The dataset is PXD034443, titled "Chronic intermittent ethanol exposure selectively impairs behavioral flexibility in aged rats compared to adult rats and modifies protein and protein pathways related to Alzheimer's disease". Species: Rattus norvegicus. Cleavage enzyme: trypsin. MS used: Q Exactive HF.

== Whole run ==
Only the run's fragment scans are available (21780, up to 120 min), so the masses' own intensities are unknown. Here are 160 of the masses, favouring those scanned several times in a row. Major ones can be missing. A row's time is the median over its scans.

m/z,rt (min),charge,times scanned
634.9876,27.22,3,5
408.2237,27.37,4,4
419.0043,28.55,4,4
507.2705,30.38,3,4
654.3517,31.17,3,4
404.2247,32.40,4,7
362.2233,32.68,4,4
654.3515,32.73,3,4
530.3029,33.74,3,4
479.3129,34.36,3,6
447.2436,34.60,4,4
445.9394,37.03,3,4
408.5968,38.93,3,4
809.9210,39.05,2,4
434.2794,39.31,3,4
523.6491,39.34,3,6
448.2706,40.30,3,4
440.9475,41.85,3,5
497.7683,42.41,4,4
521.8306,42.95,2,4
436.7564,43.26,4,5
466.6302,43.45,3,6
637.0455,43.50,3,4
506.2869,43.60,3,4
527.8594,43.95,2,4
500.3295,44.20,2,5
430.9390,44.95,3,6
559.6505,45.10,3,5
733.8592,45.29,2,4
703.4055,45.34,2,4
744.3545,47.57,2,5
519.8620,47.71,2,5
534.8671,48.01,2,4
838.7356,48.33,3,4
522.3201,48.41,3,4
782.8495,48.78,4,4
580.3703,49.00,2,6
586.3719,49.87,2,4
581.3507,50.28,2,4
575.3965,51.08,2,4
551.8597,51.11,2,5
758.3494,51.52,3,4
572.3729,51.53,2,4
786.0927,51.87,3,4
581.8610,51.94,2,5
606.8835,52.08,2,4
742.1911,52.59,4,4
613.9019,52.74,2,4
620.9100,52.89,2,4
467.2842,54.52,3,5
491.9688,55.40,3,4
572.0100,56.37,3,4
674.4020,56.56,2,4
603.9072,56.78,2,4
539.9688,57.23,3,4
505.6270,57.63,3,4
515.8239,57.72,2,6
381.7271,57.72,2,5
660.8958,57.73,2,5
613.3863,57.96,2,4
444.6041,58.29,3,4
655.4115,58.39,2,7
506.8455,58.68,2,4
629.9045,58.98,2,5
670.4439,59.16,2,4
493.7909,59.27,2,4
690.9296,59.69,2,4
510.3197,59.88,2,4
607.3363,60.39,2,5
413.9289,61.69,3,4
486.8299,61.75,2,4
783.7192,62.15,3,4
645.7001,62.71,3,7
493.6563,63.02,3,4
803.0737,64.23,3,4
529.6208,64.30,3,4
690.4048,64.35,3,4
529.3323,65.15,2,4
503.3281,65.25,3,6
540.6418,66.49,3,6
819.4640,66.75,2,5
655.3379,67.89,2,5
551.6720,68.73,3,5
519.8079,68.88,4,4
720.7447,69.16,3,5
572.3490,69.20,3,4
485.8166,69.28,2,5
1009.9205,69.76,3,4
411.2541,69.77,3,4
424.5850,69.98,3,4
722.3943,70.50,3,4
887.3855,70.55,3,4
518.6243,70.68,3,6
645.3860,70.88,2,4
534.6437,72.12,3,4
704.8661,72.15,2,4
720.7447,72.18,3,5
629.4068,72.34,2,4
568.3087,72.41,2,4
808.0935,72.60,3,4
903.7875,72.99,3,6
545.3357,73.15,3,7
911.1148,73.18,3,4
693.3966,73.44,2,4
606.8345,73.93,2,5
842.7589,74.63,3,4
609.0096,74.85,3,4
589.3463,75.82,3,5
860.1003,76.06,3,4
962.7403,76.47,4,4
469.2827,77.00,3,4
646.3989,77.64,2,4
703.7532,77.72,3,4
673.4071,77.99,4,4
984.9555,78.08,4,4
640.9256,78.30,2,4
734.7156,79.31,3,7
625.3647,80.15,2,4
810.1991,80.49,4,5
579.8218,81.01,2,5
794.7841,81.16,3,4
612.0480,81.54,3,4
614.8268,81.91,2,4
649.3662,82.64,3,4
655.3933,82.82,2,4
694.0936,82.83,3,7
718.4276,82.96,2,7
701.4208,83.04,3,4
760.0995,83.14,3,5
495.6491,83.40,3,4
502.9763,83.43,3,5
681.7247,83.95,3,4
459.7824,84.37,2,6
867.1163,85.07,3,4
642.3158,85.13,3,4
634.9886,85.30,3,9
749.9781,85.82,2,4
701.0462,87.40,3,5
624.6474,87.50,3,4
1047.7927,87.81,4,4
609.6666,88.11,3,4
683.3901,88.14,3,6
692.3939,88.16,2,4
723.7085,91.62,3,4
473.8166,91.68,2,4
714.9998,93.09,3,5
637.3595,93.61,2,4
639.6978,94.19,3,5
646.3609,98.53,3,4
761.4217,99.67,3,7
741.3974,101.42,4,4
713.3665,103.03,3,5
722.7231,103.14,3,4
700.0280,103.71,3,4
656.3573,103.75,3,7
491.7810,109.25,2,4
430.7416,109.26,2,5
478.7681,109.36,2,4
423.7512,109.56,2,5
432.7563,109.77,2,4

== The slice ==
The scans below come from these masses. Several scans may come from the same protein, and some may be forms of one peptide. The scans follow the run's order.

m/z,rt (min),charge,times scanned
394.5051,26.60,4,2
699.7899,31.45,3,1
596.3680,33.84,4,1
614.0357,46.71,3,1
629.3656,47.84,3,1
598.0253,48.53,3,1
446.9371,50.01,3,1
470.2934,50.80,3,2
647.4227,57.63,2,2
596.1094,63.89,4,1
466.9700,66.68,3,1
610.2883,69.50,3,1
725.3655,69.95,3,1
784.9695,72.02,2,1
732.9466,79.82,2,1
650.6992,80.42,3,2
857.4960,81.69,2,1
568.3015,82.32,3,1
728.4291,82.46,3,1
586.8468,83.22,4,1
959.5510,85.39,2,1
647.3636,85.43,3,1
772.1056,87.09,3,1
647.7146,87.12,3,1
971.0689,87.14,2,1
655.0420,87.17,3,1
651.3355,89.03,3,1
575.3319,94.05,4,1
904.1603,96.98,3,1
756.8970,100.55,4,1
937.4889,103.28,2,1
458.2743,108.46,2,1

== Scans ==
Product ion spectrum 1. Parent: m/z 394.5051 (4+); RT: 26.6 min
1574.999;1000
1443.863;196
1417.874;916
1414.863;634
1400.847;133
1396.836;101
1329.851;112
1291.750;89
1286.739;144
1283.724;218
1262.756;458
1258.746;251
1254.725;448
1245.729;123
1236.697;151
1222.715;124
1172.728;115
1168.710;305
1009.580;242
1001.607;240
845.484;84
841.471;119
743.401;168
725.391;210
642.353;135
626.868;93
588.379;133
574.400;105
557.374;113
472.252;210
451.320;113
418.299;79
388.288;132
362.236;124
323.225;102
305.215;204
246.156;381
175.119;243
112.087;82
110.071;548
Peak assignments:
- 112.09: immonium R-NH3
- 175.12: y1
- 246.16: y2
- 305.22: cleaved tag
- 418.30: b1
- 472.25: y4
- 557.37: b2-NH3
- 574.40: b2
- 1001.61: y6
- 1329.85: b6
- 1575.00: precursor
Peptide: [TMTpro]-LRPK[TMTpro]PEAR
Assignment confidence: 99%

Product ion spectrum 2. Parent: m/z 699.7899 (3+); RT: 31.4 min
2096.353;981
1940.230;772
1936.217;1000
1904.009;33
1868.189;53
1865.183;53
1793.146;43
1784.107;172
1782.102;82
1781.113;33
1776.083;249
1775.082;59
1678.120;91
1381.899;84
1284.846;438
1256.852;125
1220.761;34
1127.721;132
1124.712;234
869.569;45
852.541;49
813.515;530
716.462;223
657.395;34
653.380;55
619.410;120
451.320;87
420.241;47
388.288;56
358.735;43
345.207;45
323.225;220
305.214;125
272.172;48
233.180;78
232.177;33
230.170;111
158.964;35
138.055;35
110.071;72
Peak assignments:
- 305.21: cleaved tag
- 358.74: y4^2
- 420.24: b1
- 451.32: y1
- 619.41: y3
- 716.46: y4
- 813.52: y5
- 852.54: b2
- 1256.85: a3
- 1284.85: b3
- 1381.90: b4
- 1678.12: y7
Peptide: [TMTpro]-DK[TMTpro]K[TMTpro]PPPAK[TMTpro]
Assignment confidence: 99%

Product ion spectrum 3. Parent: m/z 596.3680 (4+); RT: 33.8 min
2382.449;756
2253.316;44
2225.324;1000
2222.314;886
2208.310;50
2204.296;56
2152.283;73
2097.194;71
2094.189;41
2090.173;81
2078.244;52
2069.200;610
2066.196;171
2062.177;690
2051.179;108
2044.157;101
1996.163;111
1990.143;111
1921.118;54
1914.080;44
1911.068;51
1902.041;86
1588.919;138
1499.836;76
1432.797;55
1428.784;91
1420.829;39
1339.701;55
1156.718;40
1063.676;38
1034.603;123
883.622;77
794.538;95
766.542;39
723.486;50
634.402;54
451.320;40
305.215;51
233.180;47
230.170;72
Peak assignments:
- 305.22: cleaved tag
- 451.32: y1
- 766.54: a2
- 794.54: b2
- 883.62: y2
- 1063.68: b5
- 1156.72: y5
- 1420.83: y7
- 1499.84: b9
- 1588.92: y9
- 2382.45: precursor
Peptide: [TMTpro]-GK[TMTpro]PATYTGDK[TMTpro]K[TMTpro]
Assignment confidence: 90%

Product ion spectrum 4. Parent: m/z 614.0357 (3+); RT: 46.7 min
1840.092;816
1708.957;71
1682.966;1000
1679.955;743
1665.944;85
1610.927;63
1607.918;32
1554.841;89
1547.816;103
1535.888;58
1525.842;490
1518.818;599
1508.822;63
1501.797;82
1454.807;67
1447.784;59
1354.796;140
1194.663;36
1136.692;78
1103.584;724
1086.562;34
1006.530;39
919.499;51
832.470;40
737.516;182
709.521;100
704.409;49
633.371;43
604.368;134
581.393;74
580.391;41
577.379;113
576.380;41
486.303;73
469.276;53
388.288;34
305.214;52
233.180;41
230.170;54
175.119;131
Peak assignments:
- 175.12: y1
- 305.21: cleaved tag
- 469.28: y4-NH3
- 486.30: y4
- 604.37: b6^2
- 633.37: y5
- 704.41: y6
- 709.52: a1
- 737.52: b1
- 832.47: y7
- 919.50: y8
- 1006.53: y9
- 1086.56: y10-NH3
- 1103.58: y10
- 1136.69: b5
- 1354.80: b7
- 1840.09: precursor
Peptide: [TMTpro]-K[TMTpro]PSSQAFPTIR
Assignment confidence: 99%

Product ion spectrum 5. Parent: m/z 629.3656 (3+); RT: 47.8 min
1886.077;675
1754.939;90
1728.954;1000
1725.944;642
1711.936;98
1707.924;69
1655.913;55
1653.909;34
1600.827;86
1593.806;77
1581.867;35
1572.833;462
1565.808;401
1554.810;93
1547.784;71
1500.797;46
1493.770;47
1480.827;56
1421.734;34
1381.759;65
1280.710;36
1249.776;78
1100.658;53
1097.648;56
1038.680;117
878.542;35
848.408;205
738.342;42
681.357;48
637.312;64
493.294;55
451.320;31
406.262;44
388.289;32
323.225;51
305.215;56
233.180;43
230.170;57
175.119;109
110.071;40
Peak assignments:
- 175.12: y1
- 305.22: cleaved tag
- 406.26: b1
- 637.31: y5
- 848.41: y7
- 1038.68: b4
- 1249.78: b6
- 1280.71: y8
- 1381.76: y9
- 1480.83: y10
- 1886.08: precursor
Peptide: [TMTpro]-TVTK[TMTpro]PNPSFMR
Assignment confidence: 99%

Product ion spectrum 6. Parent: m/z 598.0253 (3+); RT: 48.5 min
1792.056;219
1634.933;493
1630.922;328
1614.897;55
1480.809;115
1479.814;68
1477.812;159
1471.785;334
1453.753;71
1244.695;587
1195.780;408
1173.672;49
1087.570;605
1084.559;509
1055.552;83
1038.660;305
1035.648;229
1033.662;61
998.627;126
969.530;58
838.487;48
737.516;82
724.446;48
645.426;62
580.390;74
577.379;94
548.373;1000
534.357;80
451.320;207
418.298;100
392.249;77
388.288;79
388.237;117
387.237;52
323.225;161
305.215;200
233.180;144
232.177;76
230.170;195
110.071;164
Peak assignments:
- 305.22: cleaved tag
- 451.32: y1
- 548.37: y2
- 737.52: b1
- 998.63: b3
- 1055.55: y6
- 1244.70: b5
- 1792.06: precursor
Peptide: [TMTpro]-K[TMTpro]FNMDPK[TMTpro]
Assignment confidence: 95%

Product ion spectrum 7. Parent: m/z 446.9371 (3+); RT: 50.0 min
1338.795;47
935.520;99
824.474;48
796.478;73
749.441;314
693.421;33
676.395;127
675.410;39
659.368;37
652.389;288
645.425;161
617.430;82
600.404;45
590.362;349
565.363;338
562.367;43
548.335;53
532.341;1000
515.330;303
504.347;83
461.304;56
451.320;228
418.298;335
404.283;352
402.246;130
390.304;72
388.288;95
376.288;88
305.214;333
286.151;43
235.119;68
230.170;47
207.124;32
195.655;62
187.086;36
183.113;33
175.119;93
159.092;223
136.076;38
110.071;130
Peak assignments:
- 110.07: immonium H
- 159.09: immonium W
- 175.12: y1
- 207.12: internal-PH-CO
- 235.12: internal-PH
- 286.15: y2-NH3
- 305.21: cleaved tag
- 376.29: a1
- 402.25: y3
- 404.28: b1
- 515.33: y4
- 562.37: a2
- 590.36: b2
- 652.39: y5
- 749.44: y6
- 796.48: a4
- 824.47: b4
- 935.52: y7
- 1338.80: precursor
Peptide: [TMTpro]-VWPHLVQR
Assignment confidence: 99%

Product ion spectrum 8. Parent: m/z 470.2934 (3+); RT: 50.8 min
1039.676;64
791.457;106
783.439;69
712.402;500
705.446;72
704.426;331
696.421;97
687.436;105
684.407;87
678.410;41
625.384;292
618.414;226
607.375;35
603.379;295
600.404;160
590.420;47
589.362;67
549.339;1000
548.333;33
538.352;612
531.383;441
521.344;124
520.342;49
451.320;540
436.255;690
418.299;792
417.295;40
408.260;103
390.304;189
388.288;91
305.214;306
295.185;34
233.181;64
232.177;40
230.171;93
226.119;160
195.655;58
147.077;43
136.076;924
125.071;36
Peak assignments:
- 305.21: cleaved tag
- 390.30: a1
- 418.30: b1
- 451.32: y1
- 531.38: b2
- 590.42: a3
- 600.40: b3-H2O
- 618.41: b3
- 791.46: y4
Peptide: [TMTpro]-LISENPK[TMTpro]
Assignment confidence: 40%
Probable second peptide in the scan: [TMTpro]-MIYASSK[TMTpro] [z=3] - y2 538.35, b2 549.34, y3 625.38, y4 696.42, b3 712.40, b4 783.44

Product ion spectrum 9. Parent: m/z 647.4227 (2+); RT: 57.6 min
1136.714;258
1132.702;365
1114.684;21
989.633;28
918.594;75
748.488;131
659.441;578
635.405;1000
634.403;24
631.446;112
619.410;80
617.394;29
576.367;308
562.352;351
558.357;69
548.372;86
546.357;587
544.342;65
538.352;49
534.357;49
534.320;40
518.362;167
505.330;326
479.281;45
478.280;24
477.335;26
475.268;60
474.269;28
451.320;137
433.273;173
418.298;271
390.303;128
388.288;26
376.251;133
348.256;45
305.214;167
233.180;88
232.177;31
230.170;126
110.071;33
Peak assignments:
- 305.21: cleaved tag
- 348.26: a1
- 376.25: b1
- 433.27: b2
- 451.32: y1
- 518.36: a3
- 538.35: y2
- 546.36: b3
- 617.39: y3-H2O
- 631.45: a4
- 635.41: y3
- 659.44: b4
- 748.49: y4
- 918.59: y6
Peptide: [TMTpro]-AGLIPSK[TMTpro]
Assignment confidence: 99%

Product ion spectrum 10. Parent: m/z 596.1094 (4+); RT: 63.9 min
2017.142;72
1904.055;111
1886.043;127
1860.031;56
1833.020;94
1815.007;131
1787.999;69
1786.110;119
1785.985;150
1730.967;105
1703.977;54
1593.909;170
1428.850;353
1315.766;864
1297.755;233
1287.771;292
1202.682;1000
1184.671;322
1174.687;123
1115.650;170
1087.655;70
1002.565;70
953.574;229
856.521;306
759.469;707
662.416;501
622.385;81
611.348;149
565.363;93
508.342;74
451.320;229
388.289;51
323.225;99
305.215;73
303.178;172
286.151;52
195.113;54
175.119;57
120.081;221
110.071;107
Peak assignments:
- 195.11: internal-PP
- 305.22: cleaved tag
- 451.32: y1
- 508.34: y2
- 565.36: y3
- 662.42: y4
- 759.47: y5
- 856.52: y6
- 953.57: y7
- 1002.57: b8
- 1087.66: a9
- 1115.65: b9
- 1174.69: a10
- 1184.67: b10-H2O
- 1202.68: b10
- 1287.77: a11
- 1297.76: b11-H2O
- 1315.77: b11
- 1428.85: b12
Peptide: [TMTpro]-TRPASAGGLSLLPPPPGGK[TMTpro]
Assignment confidence: 99%

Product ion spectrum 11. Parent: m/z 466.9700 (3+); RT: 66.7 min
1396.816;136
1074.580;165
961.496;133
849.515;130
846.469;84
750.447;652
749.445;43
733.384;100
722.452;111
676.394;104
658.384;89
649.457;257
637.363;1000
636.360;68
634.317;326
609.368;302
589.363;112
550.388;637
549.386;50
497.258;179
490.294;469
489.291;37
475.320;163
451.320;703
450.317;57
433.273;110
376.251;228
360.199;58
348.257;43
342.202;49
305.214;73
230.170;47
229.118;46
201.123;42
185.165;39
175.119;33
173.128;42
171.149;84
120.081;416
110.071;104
Peak assignments:
- 120.08: immonium F
- 305.21: cleaved tag
- 433.27: b1
- 451.32: y1
- 490.29: b2
- 550.39: y2
- 609.37: a3
- 637.36: b3
- 649.46: y3
- 722.45: a4
- 750.45: b4
- 849.52: b5
Peptide: [TMTpro]-QGFIVVK[TMTpro]
Assignment confidence: 99%

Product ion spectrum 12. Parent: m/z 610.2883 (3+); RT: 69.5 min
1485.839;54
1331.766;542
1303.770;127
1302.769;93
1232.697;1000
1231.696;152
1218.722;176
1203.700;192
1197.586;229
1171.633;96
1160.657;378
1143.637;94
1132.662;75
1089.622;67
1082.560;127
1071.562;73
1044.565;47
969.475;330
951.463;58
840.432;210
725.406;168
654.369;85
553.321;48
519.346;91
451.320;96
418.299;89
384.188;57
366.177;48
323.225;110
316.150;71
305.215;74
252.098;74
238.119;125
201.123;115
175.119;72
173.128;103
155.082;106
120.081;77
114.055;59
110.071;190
Peak assignments:
- 110.07: immonium H
- 114.06: b1
- 175.12: y1
- 316.15: internal-SID
- 553.32: y4
- 654.37: y5
- 725.41: y6
- 840.43: y7
- 951.46: y8-H2O
- 969.48: y8
- 1082.56: y9
- 1197.59: y10
Peptide: [Acetyl]-ASC[Carbamidomethyl]ASIDIEDATQHLR
Assignment confidence: 99%

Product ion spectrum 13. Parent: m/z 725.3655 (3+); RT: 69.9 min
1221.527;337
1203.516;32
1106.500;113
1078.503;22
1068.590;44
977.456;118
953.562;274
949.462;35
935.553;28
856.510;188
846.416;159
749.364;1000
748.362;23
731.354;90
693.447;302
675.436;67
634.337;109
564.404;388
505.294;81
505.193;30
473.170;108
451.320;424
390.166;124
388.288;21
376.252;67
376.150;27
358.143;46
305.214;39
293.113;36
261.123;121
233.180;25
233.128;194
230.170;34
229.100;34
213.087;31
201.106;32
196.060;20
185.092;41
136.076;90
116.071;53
Peak assignments:
- 136.08: immonium Y
- 185.09: internal-DP-CO
- 201.11: internal-PM-CO
- 213.09: internal-DP
- 229.10: internal-PM
- 233.13: internal-PY-CO
- 261.12: internal-PY
- 293.11: internal-YE
- 305.21: cleaved tag
- 358.14: internal-PME
- 376.15: internal-DPY
- 376.25: b1
- 390.17: internal-PYE
- 451.32: y1
- 473.17: internal-EDPM
- 505.19: internal-EDPY
- 505.29: b2
- 564.40: y2
- 634.34: b3
- 675.44: y3-H2O
- 693.45: y3
- 731.35: b4-H2O
- 749.36: b4
- 846.42: b5
- 856.51: y4
- 935.55: y5-H2O
- 949.46: a6
- 953.56: y5
- 977.46: b6
- 1068.59: y6
- 1078.50: a7
- 1106.50: b7
- 1203.52: b8-H2O
- 1221.53: b8
Peptide: [TMTpro]-AEEDPMEDPYELK[TMTpro]
Assignment confidence: 99%

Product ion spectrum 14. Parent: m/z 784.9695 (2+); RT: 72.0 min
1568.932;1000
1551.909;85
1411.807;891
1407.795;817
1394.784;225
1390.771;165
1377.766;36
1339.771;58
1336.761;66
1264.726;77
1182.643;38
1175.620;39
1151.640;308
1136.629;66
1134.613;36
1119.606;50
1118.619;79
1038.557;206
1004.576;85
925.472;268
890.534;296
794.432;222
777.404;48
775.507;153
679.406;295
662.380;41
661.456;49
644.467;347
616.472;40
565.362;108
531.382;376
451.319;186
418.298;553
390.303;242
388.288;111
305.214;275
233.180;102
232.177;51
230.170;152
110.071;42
Peak assignments:
- 305.21: cleaved tag
- 390.30: a1
- 418.30: b1
- 451.32: y1
- 531.38: b2
- 565.36: y2
- 616.47: a3
- 644.47: b3
- 662.38: y3-NH3
- 679.41: y3
- 775.51: b4
- 777.40: y4-NH3
- 794.43: y4
- 890.53: b5
- 925.47: y5
- 1004.58: b6
- 1038.56: y6
- 1118.62: b7
- 1134.61: y7-NH3
- 1151.64: y7
- 1568.93: precursor
Peptide: [TMTpro]-ILLMDNNK[TMTpro]
Assignment confidence: 99%

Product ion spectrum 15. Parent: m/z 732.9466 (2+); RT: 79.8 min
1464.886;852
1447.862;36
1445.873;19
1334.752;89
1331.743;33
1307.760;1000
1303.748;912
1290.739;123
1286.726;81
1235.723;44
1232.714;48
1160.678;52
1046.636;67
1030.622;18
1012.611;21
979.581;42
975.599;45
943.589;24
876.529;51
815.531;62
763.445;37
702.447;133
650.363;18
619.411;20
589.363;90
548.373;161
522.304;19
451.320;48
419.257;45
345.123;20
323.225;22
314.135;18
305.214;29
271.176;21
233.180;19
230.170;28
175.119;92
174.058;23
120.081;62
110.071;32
Peak assignments:
- 120.08: immonium F
- 175.12: y1
- 271.18: y2-NH3
- 305.21: cleaved tag
- 419.26: b1
- 522.30: y4
- 589.36: b3
- 650.36: y5
- 702.45: b4
- 763.45: y6
- 815.53: b5
- 876.53: y7
- 943.59: b6
- 975.60: y8
- 1012.61: b7-H2O
- 1030.62: b7
- 1046.64: y9
- 1464.89: precursor
Peptide: [TMTpro]-NAVIIQSFIR
Assignment confidence: 99%

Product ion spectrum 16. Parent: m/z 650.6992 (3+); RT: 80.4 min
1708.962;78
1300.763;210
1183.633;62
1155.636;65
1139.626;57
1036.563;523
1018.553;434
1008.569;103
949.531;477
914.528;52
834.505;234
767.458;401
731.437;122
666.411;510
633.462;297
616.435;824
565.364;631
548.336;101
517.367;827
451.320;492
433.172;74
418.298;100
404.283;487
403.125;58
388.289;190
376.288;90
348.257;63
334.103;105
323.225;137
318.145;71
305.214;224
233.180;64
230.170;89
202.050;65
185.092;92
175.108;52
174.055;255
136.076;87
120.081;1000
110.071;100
Peak assignments:
- 120.08: immonium F
- 305.21: cleaved tag
- 318.15: internal-VW[Dioxidation]
- 334.10: internal-W[Dioxidation]D
- 376.29: a1
- 404.28: b1
- 433.17: internal-VW[Dioxidation]D
- 451.32: y1
- 517.37: b2
- 548.34: y2-NH3
- 565.36: y2
- 616.44: b3
- 666.41: y3
- 767.46: y4
- 834.51: b4
- 914.53: y5
- 949.53: b5
- 1008.57: a6
- 1018.55: b6-H2O
- 1036.56: b6
- 1155.64: a7
- 1183.63: b7
Peptide: [TMTpro]-VIVW[Dioxidation]DSFTTNK[TMTpro]
Assignment confidence: 90%

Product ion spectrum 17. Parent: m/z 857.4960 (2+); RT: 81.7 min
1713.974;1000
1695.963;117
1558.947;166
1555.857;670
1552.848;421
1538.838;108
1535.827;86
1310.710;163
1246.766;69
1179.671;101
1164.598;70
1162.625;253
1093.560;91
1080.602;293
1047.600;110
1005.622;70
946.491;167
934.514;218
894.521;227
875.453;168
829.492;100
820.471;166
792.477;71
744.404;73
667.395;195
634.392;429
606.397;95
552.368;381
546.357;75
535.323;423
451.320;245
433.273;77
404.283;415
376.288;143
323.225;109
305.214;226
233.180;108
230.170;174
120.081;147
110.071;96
Peak assignments:
- 305.21: cleaved tag
- 376.29: a1
- 404.28: b1
- 451.32: y1
- 535.32: b2
- 552.37: y2
- 606.40: a3
- 634.39: b3
- 667.40: y3
- 792.48: a4
- 820.47: b4
- 894.52: y5
- 934.51: b5
- 1047.60: b6
- 1080.60: y6
- 1162.63: b7
- 1179.67: y7
- 1310.71: y8
- 1713.97: precursor
Peptide: [TMTpro]-VMVWNLDTK[TMTpro]
Assignment confidence: 99%

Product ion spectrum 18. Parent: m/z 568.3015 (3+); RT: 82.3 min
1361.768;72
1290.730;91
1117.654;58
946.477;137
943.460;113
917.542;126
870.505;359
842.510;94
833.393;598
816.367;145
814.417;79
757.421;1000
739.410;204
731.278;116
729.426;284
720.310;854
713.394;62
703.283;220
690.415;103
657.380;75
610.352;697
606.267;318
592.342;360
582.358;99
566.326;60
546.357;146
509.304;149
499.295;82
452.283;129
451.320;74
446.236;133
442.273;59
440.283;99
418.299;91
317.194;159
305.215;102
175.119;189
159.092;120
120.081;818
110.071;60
Peak assignments:
- 120.08: immonium F
- 175.12: y1
- 305.22: cleaved tag
- 317.19: y3
- 446.24: y4
- 452.28: b1
- 509.30: b2
- 582.36: a3
- 592.34: b3-H2O
- 606.27: y5
- 610.35: b3
- 703.28: y6-NH3
- 720.31: y6
- 729.43: a4
- 739.41: b4-H2O
- 757.42: b4
- 816.37: y7-NH3
- 833.39: y7
- 842.51: a5
- 870.51: b5
- 946.48: y8
Peptide: [TMTpro]-FGTFLLNC[Carbamidomethyl]EAAR
Assignment confidence: 99%

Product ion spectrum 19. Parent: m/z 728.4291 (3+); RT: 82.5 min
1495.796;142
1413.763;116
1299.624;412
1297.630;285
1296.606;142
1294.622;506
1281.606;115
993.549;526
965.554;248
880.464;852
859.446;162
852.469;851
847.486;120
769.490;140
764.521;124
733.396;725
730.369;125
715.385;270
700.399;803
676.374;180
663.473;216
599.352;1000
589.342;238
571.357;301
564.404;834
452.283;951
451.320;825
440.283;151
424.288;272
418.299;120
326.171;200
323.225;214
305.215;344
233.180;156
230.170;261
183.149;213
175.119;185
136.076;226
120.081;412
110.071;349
Peak assignments:
- 110.07: immonium H
- 120.08: immonium F
- 305.22: cleaved tag
- 326.17: internal-PLD
- 424.29: a1
- 451.32: y1
- 452.28: b1
- 564.40: y2
- 589.34: b2
- 663.47: y3
- 676.37: b3
- 715.39: b4-H2O
- 733.40: b4
- 764.52: y4
- 852.47: a5
- 880.46: b5
- 965.55: a6
- 993.55: b6
Peptide: [TMTpro]-FHSGFIPLDTTVLK[TMTpro]
Assignment confidence: 99%

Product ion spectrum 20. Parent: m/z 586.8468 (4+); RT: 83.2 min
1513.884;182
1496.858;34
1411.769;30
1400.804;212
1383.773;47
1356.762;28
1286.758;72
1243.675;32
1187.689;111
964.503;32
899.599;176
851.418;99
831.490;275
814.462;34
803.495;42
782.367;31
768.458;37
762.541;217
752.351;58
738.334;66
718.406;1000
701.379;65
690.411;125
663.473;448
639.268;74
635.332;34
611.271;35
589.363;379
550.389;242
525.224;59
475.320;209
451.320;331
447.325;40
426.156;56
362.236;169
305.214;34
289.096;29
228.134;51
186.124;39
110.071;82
Peak assignments:
- 110.07: immonium H
- 228.13: internal-LN
- 289.10: internal-C[Carbamidomethyl]Q
- 305.21: cleaved tag
- 362.24: b1
- 426.16: internal-C[Carbamidomethyl]QH
- 447.33: a2
- 451.32: y1
- 475.32: b2
- 525.22: internal-VC[Carbamidomethyl]QH
- 550.39: y2
- 589.36: b3
- 663.47: y3
- 690.41: a4
- 701.38: b4-NH3
- 718.41: b4
- 762.54: y4
- 803.50: a5
- 814.46: b5-NH3
- 831.49: b5
- 899.60: y5
- 1187.69: y7
- 1286.76: y8
- 1383.77: y9-NH3
- 1400.80: y9
- 1496.86: y10-NH3
- 1513.88: y10
Peptide: [TMTpro]-GLNELLNVC[Carbamidomethyl]QHVLVK[TMTpro]
Assignment confidence: 99%

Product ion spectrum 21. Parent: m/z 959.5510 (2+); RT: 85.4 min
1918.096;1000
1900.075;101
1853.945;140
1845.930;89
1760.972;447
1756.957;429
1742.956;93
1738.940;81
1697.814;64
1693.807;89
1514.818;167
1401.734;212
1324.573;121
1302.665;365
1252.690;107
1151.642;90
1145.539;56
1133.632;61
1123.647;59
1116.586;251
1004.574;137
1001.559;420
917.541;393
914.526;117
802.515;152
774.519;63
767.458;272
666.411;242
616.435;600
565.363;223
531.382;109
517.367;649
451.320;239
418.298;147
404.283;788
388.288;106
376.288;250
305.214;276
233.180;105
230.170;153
Against scan 16, the neutral mass is about 31.99 Da lighter. Recurring here: that scan's b1, b2, b3, y1, y2, y3, y4 and y5. Shifted by that mass: that scan's b4 to 802.52, b5 to 917.54, b6 to 1004.57, b7 to 1151.64.
Peak assignments:
- 305.21: cleaved tag
- 376.29: a1
- 404.28: b1
- 451.32: y1
- 517.37: b2
- 565.36: y2
- 616.44: b3
- 666.41: y3
- 767.46: y4
- 774.52: a4
- 802.52: b4
- 914.53: y5
- 917.54: b5
- 1001.56: y6
- 1004.57: b6
- 1116.59: y7
- 1123.65: a7
- 1133.63: b7-H2O
- 1151.64: b7
- 1252.69: b8
- 1302.67: y8
- 1401.73: y9
- 1514.82: y10
- 1918.10: precursor
Peptide: [TMTpro]-VIVWDSFTTNK[TMTpro]
Assignment confidence: 99%

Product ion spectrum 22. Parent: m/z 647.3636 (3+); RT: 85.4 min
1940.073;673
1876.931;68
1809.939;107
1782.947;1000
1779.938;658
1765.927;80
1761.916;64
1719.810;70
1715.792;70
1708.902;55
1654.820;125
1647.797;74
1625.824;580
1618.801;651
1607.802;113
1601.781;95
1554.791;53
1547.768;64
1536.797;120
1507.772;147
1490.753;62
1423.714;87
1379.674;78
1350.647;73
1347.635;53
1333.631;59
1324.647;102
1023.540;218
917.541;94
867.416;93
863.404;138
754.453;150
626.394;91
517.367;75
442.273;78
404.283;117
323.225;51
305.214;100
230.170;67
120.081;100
Peak assignments: nothing assigned
Peptide: unknown

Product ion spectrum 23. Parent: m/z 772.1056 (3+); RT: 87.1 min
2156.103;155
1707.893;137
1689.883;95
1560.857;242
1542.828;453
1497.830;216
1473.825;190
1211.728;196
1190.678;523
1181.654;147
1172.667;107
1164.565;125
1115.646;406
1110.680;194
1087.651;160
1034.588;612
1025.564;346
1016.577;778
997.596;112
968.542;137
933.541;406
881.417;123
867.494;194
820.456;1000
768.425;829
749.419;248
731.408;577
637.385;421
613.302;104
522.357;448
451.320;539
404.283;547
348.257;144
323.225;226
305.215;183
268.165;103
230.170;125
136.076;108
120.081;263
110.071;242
Peak assignments:
- 305.22: cleaved tag
- 404.28: b1
- 451.32: y1
- 522.36: y2
- 637.39: y3
- 731.41: b4-H2O
- 749.42: b4
- 768.43: y4
- 820.46: b5
- 867.49: y5
- 933.54: b6
- 968.54: y6
- 1016.58: b7-H2O
- 1025.56: y7
- 1034.59: b7
- 1115.65: b8-H2O
- 1172.67: b9-H2O
- 1181.65: y9
- 1190.68: b9
Peptide: [TMTpro]-VPTM[Oxidation]ALTVGVGTVMDAK[TMTpro]
Assignment confidence: 99%

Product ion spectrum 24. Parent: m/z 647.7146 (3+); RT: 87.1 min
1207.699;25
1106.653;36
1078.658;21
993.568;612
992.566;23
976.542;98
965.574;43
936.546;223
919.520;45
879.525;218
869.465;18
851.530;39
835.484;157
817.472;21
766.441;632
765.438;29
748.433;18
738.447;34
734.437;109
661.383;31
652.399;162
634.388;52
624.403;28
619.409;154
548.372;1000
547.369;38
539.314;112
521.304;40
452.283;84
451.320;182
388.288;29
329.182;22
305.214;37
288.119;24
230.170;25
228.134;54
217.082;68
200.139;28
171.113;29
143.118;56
Peak assignments:
- 143.12: internal-LG-CO
- 171.11: internal-LG
- 200.14: internal-LN-CO
- 217.08: internal-TD
- 228.13: internal-LN
- 288.12: internal-TDA
- 305.21: cleaved tag
- 329.18: internal-GGIT
- 451.32: y1
- 452.28: b1
- 521.30: b2-H2O
- 539.31: b2
- 548.37: y2
- 619.41: y3
- 624.40: a3
- 634.39: b3-H2O
- 652.40: b3
- 734.44: y4
- 738.45: a4
- 748.43: b4-H2O
- 766.44: b4
- 817.47: y5-H2O
- 835.48: y5
- 851.53: a5
- 879.53: b5
- 919.52: b6-NH3
- 936.55: b6
- 965.57: a7
- 976.54: b7-NH3
- 993.57: b7
- 1078.66: a8
- 1106.65: b8
- 1207.70: b9
Peptide: [TMTpro]-FSLNLGGITDAPK[TMTpro]
Assignment confidence: 99%

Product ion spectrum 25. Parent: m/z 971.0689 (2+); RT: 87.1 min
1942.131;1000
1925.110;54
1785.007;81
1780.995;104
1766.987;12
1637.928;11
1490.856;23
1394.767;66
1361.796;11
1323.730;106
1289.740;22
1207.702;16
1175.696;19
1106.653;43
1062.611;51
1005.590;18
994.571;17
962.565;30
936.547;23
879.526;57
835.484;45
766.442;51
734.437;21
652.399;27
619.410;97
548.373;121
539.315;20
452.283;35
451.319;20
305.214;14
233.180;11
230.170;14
The same neutral mass as scan 24, in a different charge state and at about the same time. Shared peaks include scan 24's b6, b8, b9, y1, y2, y3, y4 and y5.
Peak assignments:
- 305.21: cleaved tag
- 451.32: y1
- 452.28: b1
- 539.32: b2
- 548.37: y2
- 619.41: y3
- 652.40: b3
- 734.44: y4
- 766.44: b4
- 835.48: y5
- 879.53: b5
- 936.55: b6
- 1005.59: y7
- 1062.61: y8
- 1106.65: b8
- 1175.70: y9
- 1207.70: b9
- 1289.74: y10
Peptide: [TMTpro]-FSLNLGGITDAPK[TMTpro]
Assignment confidence: 99%

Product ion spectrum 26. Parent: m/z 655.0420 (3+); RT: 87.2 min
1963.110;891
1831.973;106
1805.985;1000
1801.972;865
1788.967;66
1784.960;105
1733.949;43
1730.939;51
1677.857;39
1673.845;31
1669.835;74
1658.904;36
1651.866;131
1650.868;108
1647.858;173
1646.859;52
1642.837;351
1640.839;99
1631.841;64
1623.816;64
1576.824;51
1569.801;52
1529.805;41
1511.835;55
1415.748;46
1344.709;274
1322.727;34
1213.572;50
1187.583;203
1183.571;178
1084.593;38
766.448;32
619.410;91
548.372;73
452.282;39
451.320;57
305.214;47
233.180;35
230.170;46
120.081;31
Peak assignments:
- 120.08: immonium F
- 305.21: cleaved tag
- 451.32: y1
- 452.28: b1
- 548.37: y2
- 619.41: y3
- 766.45: b4
- 1084.59: y8
- 1344.71: b10
- 1415.75: b11
- 1511.84: y12
- 1963.11: precursor
Peptide: [TMTpro]-FSLNLGGITDAPK[TMTpro] plus a sodium ion in place of a proton (+21.982 Da), site not determined
Assignment confidence: 40%

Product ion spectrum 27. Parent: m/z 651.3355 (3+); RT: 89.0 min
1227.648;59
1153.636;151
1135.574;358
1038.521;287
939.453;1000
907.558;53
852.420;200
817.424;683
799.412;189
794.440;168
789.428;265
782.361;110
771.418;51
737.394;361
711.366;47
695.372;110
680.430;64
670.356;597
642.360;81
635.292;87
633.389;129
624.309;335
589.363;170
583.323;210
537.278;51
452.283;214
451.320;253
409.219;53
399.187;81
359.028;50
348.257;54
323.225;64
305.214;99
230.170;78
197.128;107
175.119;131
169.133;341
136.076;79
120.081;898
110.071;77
Peak assignments:
- 120.08: immonium F
- 136.08: immonium Y
- 169.13: internal-PV-CO
- 175.12: y1
- 197.13: internal-PV
- 305.21: cleaved tag
- 399.19: internal-PVSD
- 409.22: y3
- 452.28: b1
- 537.28: y4
- 583.32: b2
- 624.31: y5
- 642.36: a3
- 670.36: b3
- 737.39: y6
- 789.43: a4
- 799.41: b4-H2O
- 817.42: b4
- 852.42: y7
- 939.45: y8
- 1038.52: y9
- 1135.57: y10
Peptide: [TMTpro]-FMSFPVSDISQAYR
Assignment confidence: 99%

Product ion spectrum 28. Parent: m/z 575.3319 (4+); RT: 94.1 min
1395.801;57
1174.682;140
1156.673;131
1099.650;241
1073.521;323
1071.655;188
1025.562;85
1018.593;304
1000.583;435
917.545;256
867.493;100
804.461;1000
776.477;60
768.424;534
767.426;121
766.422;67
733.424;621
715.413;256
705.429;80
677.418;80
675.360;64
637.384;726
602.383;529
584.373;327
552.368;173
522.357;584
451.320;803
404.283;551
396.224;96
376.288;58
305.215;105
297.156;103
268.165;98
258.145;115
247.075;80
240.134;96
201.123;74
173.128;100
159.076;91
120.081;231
Against scan 23, the neutral mass is about 16.00 Da lighter. Recurring here: scan 23's b1, y1, y2, y3, y4, y5 and y7. Shifted by that mass: that scan's b4 to 733.42, b5 to 804.46, b6 to 917.55, b7 to 1018.59, b9 to 1174.68.
Peak assignments:
- 159.08: internal-GT
- 173.13: internal-TV-CO
- 201.12: internal-TV
- 240.13: internal-TVG-H2O
- 247.08: internal-MD
- 258.15: internal-TVG
- 305.22: cleaved tag
- 376.29: a1
- 404.28: b1
- 451.32: y1
- 522.36: y2
- 584.37: b3-H2O
- 602.38: b3
- 637.38: y3
- 705.43: a4
- 715.41: b4-H2O
- 733.42: b4
- 768.42: y4
- 804.46: b5
- 867.49: y5
- 917.55: b6
- 1000.58: b7-H2O
- 1018.59: b7
- 1025.56: y7
- 1099.65: b8-H2O
- 1156.67: b9-H2O
- 1174.68: b9
Peptide: [TMTpro]-VPTMALTVGVGTVMDAK[TMTpro]
Assignment confidence: 99%

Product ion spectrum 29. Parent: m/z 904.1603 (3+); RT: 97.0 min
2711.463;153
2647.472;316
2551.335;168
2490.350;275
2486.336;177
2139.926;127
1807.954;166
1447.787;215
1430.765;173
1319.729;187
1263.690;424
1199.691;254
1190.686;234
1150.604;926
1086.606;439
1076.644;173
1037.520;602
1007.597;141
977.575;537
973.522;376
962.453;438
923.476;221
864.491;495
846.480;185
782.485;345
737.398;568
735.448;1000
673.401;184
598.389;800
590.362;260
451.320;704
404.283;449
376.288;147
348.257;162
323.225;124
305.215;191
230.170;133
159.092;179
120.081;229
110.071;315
Peak assignments:
- 110.07: immonium H
- 120.08: immonium F
- 159.09: immonium W
- 305.22: cleaved tag
- 376.29: a1
- 404.28: b1
- 451.32: y1
- 590.36: b2
- 598.39: y2
- 673.40: b3-CH4SO
- 735.45: y3
- 737.40: b3
- 846.48: y4-H2O
- 864.49: y4
- 923.48: b4
- 973.52: b5-CH4SO
- 977.58: y5
- 1037.52: b5
- 1076.64: y6
- 1086.61: b6-CH4SO
- 1150.60: b6
- 1190.69: y7
- 1199.69: b7-CH4SO
- 1263.69: b7
- 1319.73: y8
- 1430.77: y9-NH3
- 1447.79: y9
Peptide: [TMTpro]-VWM[Oxidation]WNLIQENVLEHFK[TMTpro]
Assignment confidence: 99%

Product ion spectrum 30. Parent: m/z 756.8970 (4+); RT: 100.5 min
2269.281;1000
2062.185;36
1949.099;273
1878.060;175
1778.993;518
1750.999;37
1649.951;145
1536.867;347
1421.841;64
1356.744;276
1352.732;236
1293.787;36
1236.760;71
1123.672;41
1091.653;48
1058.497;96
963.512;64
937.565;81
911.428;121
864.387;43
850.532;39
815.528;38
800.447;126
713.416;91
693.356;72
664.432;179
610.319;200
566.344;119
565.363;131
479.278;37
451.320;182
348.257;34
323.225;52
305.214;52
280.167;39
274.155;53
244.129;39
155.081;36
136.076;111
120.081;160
Peak assignments:
- 120.08: immonium F
- 305.21: cleaved tag
- 451.32: y1
- 479.28: b2
- 565.36: y2
- 610.32: b3
- 664.43: y3
- 693.36: b4-CH4SO
- 850.53: y5
- 911.43: b6
- 937.57: y6
- 1058.50: b7
Peptide: [TMTpro]-SSMM[Oxidation]PGFFSDVNPLSAVSSVVNK[TMTpro]
Assignment confidence: 85%

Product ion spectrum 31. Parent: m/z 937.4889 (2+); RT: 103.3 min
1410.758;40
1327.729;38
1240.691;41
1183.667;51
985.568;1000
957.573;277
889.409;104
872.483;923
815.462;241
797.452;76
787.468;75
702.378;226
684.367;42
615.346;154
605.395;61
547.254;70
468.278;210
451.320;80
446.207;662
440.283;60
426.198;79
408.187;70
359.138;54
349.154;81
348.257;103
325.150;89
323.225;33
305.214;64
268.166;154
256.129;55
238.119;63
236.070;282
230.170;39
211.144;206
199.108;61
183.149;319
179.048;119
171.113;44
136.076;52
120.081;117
Peak assignments:
- 120.08: immonium F
- 136.08: immonium Y
- 171.11: internal-LG
- 179.05: y1
- 183.15: internal-LP-CO
- 199.11: internal-PT
- 211.14: internal-LP
- 236.07: y2
- 238.12: internal-PTG-H2O
- 256.13: internal-PTG
- 268.17: internal-GLP
- 305.21: cleaved tag
- 349.15: y3
- 440.28: a1
- 446.21: y4
- 468.28: b1
- 547.25: y5
- 615.35: b2
- 684.37: b3-H2O
- 702.38: b3
- 787.47: a4
- 797.45: b4-H2O
- 815.46: b4
- 872.48: b5
- 889.41: y9
- 957.57: a6
- 985.57: b6
- 1183.67: b8
- 1240.69: b9
- 1327.73: b10
- 1410.76: b11-H2O
Peptide: [TMTpro]-YFSLGLPTGSTPLGC[Carbamidomethyl]
Assignment confidence: 99%

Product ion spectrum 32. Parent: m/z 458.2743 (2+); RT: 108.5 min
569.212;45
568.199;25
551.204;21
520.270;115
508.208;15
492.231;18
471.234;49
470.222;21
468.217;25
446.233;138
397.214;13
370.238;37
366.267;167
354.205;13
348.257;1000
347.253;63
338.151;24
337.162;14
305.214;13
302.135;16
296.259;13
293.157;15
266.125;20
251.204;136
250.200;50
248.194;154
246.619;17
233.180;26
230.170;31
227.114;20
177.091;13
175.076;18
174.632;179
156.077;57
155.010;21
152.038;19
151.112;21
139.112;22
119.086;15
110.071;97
Peak assignments: nothing assigned
Peptide: unassigned

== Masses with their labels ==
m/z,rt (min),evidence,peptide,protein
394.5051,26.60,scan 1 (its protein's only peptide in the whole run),[TMTpro]-LRPK[TMTpro]PEAR,Sphk2 (rests on one peptide)
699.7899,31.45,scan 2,[TMTpro]-DK[TMTpro]K[TMTpro]PPPAK[TMTpro],Pclo
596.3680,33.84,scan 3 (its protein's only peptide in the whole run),[TMTpro]-GK[TMTpro]PATYTGDK[TMTpro]K[TMTpro],Inafm2 (rests on one peptide)
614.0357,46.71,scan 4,[TMTpro]-K[TMTpro]PSSQAFPTIR,Pclo
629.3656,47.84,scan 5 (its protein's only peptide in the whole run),[TMTpro]-TVTK[TMTpro]PNPSFMR,Ssh2 (rests on one peptide)
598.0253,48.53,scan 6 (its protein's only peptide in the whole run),[TMTpro]-K[TMTpro]FNMDPK[TMTpro],Cyth1 (or a close relative) (rests on one peptide)
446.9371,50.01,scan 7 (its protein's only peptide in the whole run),[TMTpro]-VWPHLVQR,Foxred1 (rests on one peptide)
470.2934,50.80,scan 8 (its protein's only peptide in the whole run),[TMTpro]-LISENPK[TMTpro] (only a guess),"Golga6l9, if the peptide is right (rests on one peptide)"
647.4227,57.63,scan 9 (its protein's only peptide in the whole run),[TMTpro]-AGLIPSK[TMTpro],Mpp3 (or a close relative) (rests on one peptide)
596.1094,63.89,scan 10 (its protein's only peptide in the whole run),[TMTpro]-TRPASAGGLSLLPPPPGGK[TMTpro],Necap2 (rests on one peptide)
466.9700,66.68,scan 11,[TMTpro]-QGFIVVK[TMTpro],Edc4
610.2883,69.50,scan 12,[Acetyl]-ASC[Carbamidomethyl]ASIDIEDATQHLR,Edc4
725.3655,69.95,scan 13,[TMTpro]-AEEDPMEDPYELK[TMTpro],a variant or close relative of Pclo
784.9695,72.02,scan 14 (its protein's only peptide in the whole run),[TMTpro]-ILLMDNNK[TMTpro],Lrrtm2 (rests on one peptide)
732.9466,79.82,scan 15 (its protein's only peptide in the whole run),[TMTpro]-NAVIIQSFIR,Ube3c (rests on one peptide)
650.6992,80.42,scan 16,[TMTpro]-VIVW[Dioxidation]DSFTTNK[TMTpro],Gnb5
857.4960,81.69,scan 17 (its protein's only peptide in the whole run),[TMTpro]-VMVWNLDTK[TMTpro],Coro2a (rests on one peptide)
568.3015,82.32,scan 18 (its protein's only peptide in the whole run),[TMTpro]-FGTFLLNC[Carbamidomethyl]EAAR,Mtm1 (rests on one peptide)
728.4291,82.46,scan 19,[TMTpro]-FHSGFIPLDTTVLK[TMTpro],Dnajc6
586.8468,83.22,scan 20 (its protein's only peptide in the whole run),[TMTpro]-GLNELLNVC[Carbamidomethyl]QHVLVK[TMTpro],Polr1d (rests on one peptide)
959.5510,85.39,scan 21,[TMTpro]-VIVWDSFTTNK[TMTpro],Gnb5
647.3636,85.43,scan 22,unlabelled,-
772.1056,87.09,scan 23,[TMTpro]-VPTM[Oxidation]ALTVGVGTVMDAK[TMTpro],Gnpda1
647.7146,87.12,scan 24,[TMTpro]-FSLNLGGITDAPK[TMTpro],Pclo
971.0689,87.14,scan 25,[TMTpro]-FSLNLGGITDAPK[TMTpro],Pclo
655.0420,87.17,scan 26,"[TMTpro]-FSLNLGGITDAPK[TMTpro], carrying a sodium ion in place of a proton (+21.982 Da) at an undetermined site (only a guess)","Pclo, if the peptide is right"
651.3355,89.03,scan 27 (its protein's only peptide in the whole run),[TMTpro]-FMSFPVSDISQAYR,Carmil3 (rests on one peptide)
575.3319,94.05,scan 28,[TMTpro]-VPTMALTVGVGTVMDAK[TMTpro],Gnpda1
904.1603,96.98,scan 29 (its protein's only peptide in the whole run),[TMTpro]-VWM[Oxidation]WNLIQENVLEHFK[TMTpro],Mmaa (rests on one peptide)
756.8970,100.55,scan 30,[TMTpro]-SSMM[Oxidation]PGFFSDVNPLSAVSSVVNK[TMTpro],Pclo
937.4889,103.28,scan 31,[TMTpro]-YFSLGLPTGSTPLGC[Carbamidomethyl],a variant or close relative of Gnpda1
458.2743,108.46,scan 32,unlabelled,-

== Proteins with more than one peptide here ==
- Scans 2, 4, 13, 24, 25 and 30: 5 peptides of Protein piccolo (Pclo, Q9JKS6) or of its close relatives. Scan 26 may belong here too.
- Scans 11 and 12: 2 peptides of Enhancer of mRNA-decapping protein 4 (Edc4, Q3ZAV8). These scans cover residues 2-17 and 288-294 of its 1407 residues.
- Scans 23, 28 and 31: 2 peptides of Glucosamine-6-phosphate isomerase (Gnpda1, A0A8I6AB87) or of its close relatives.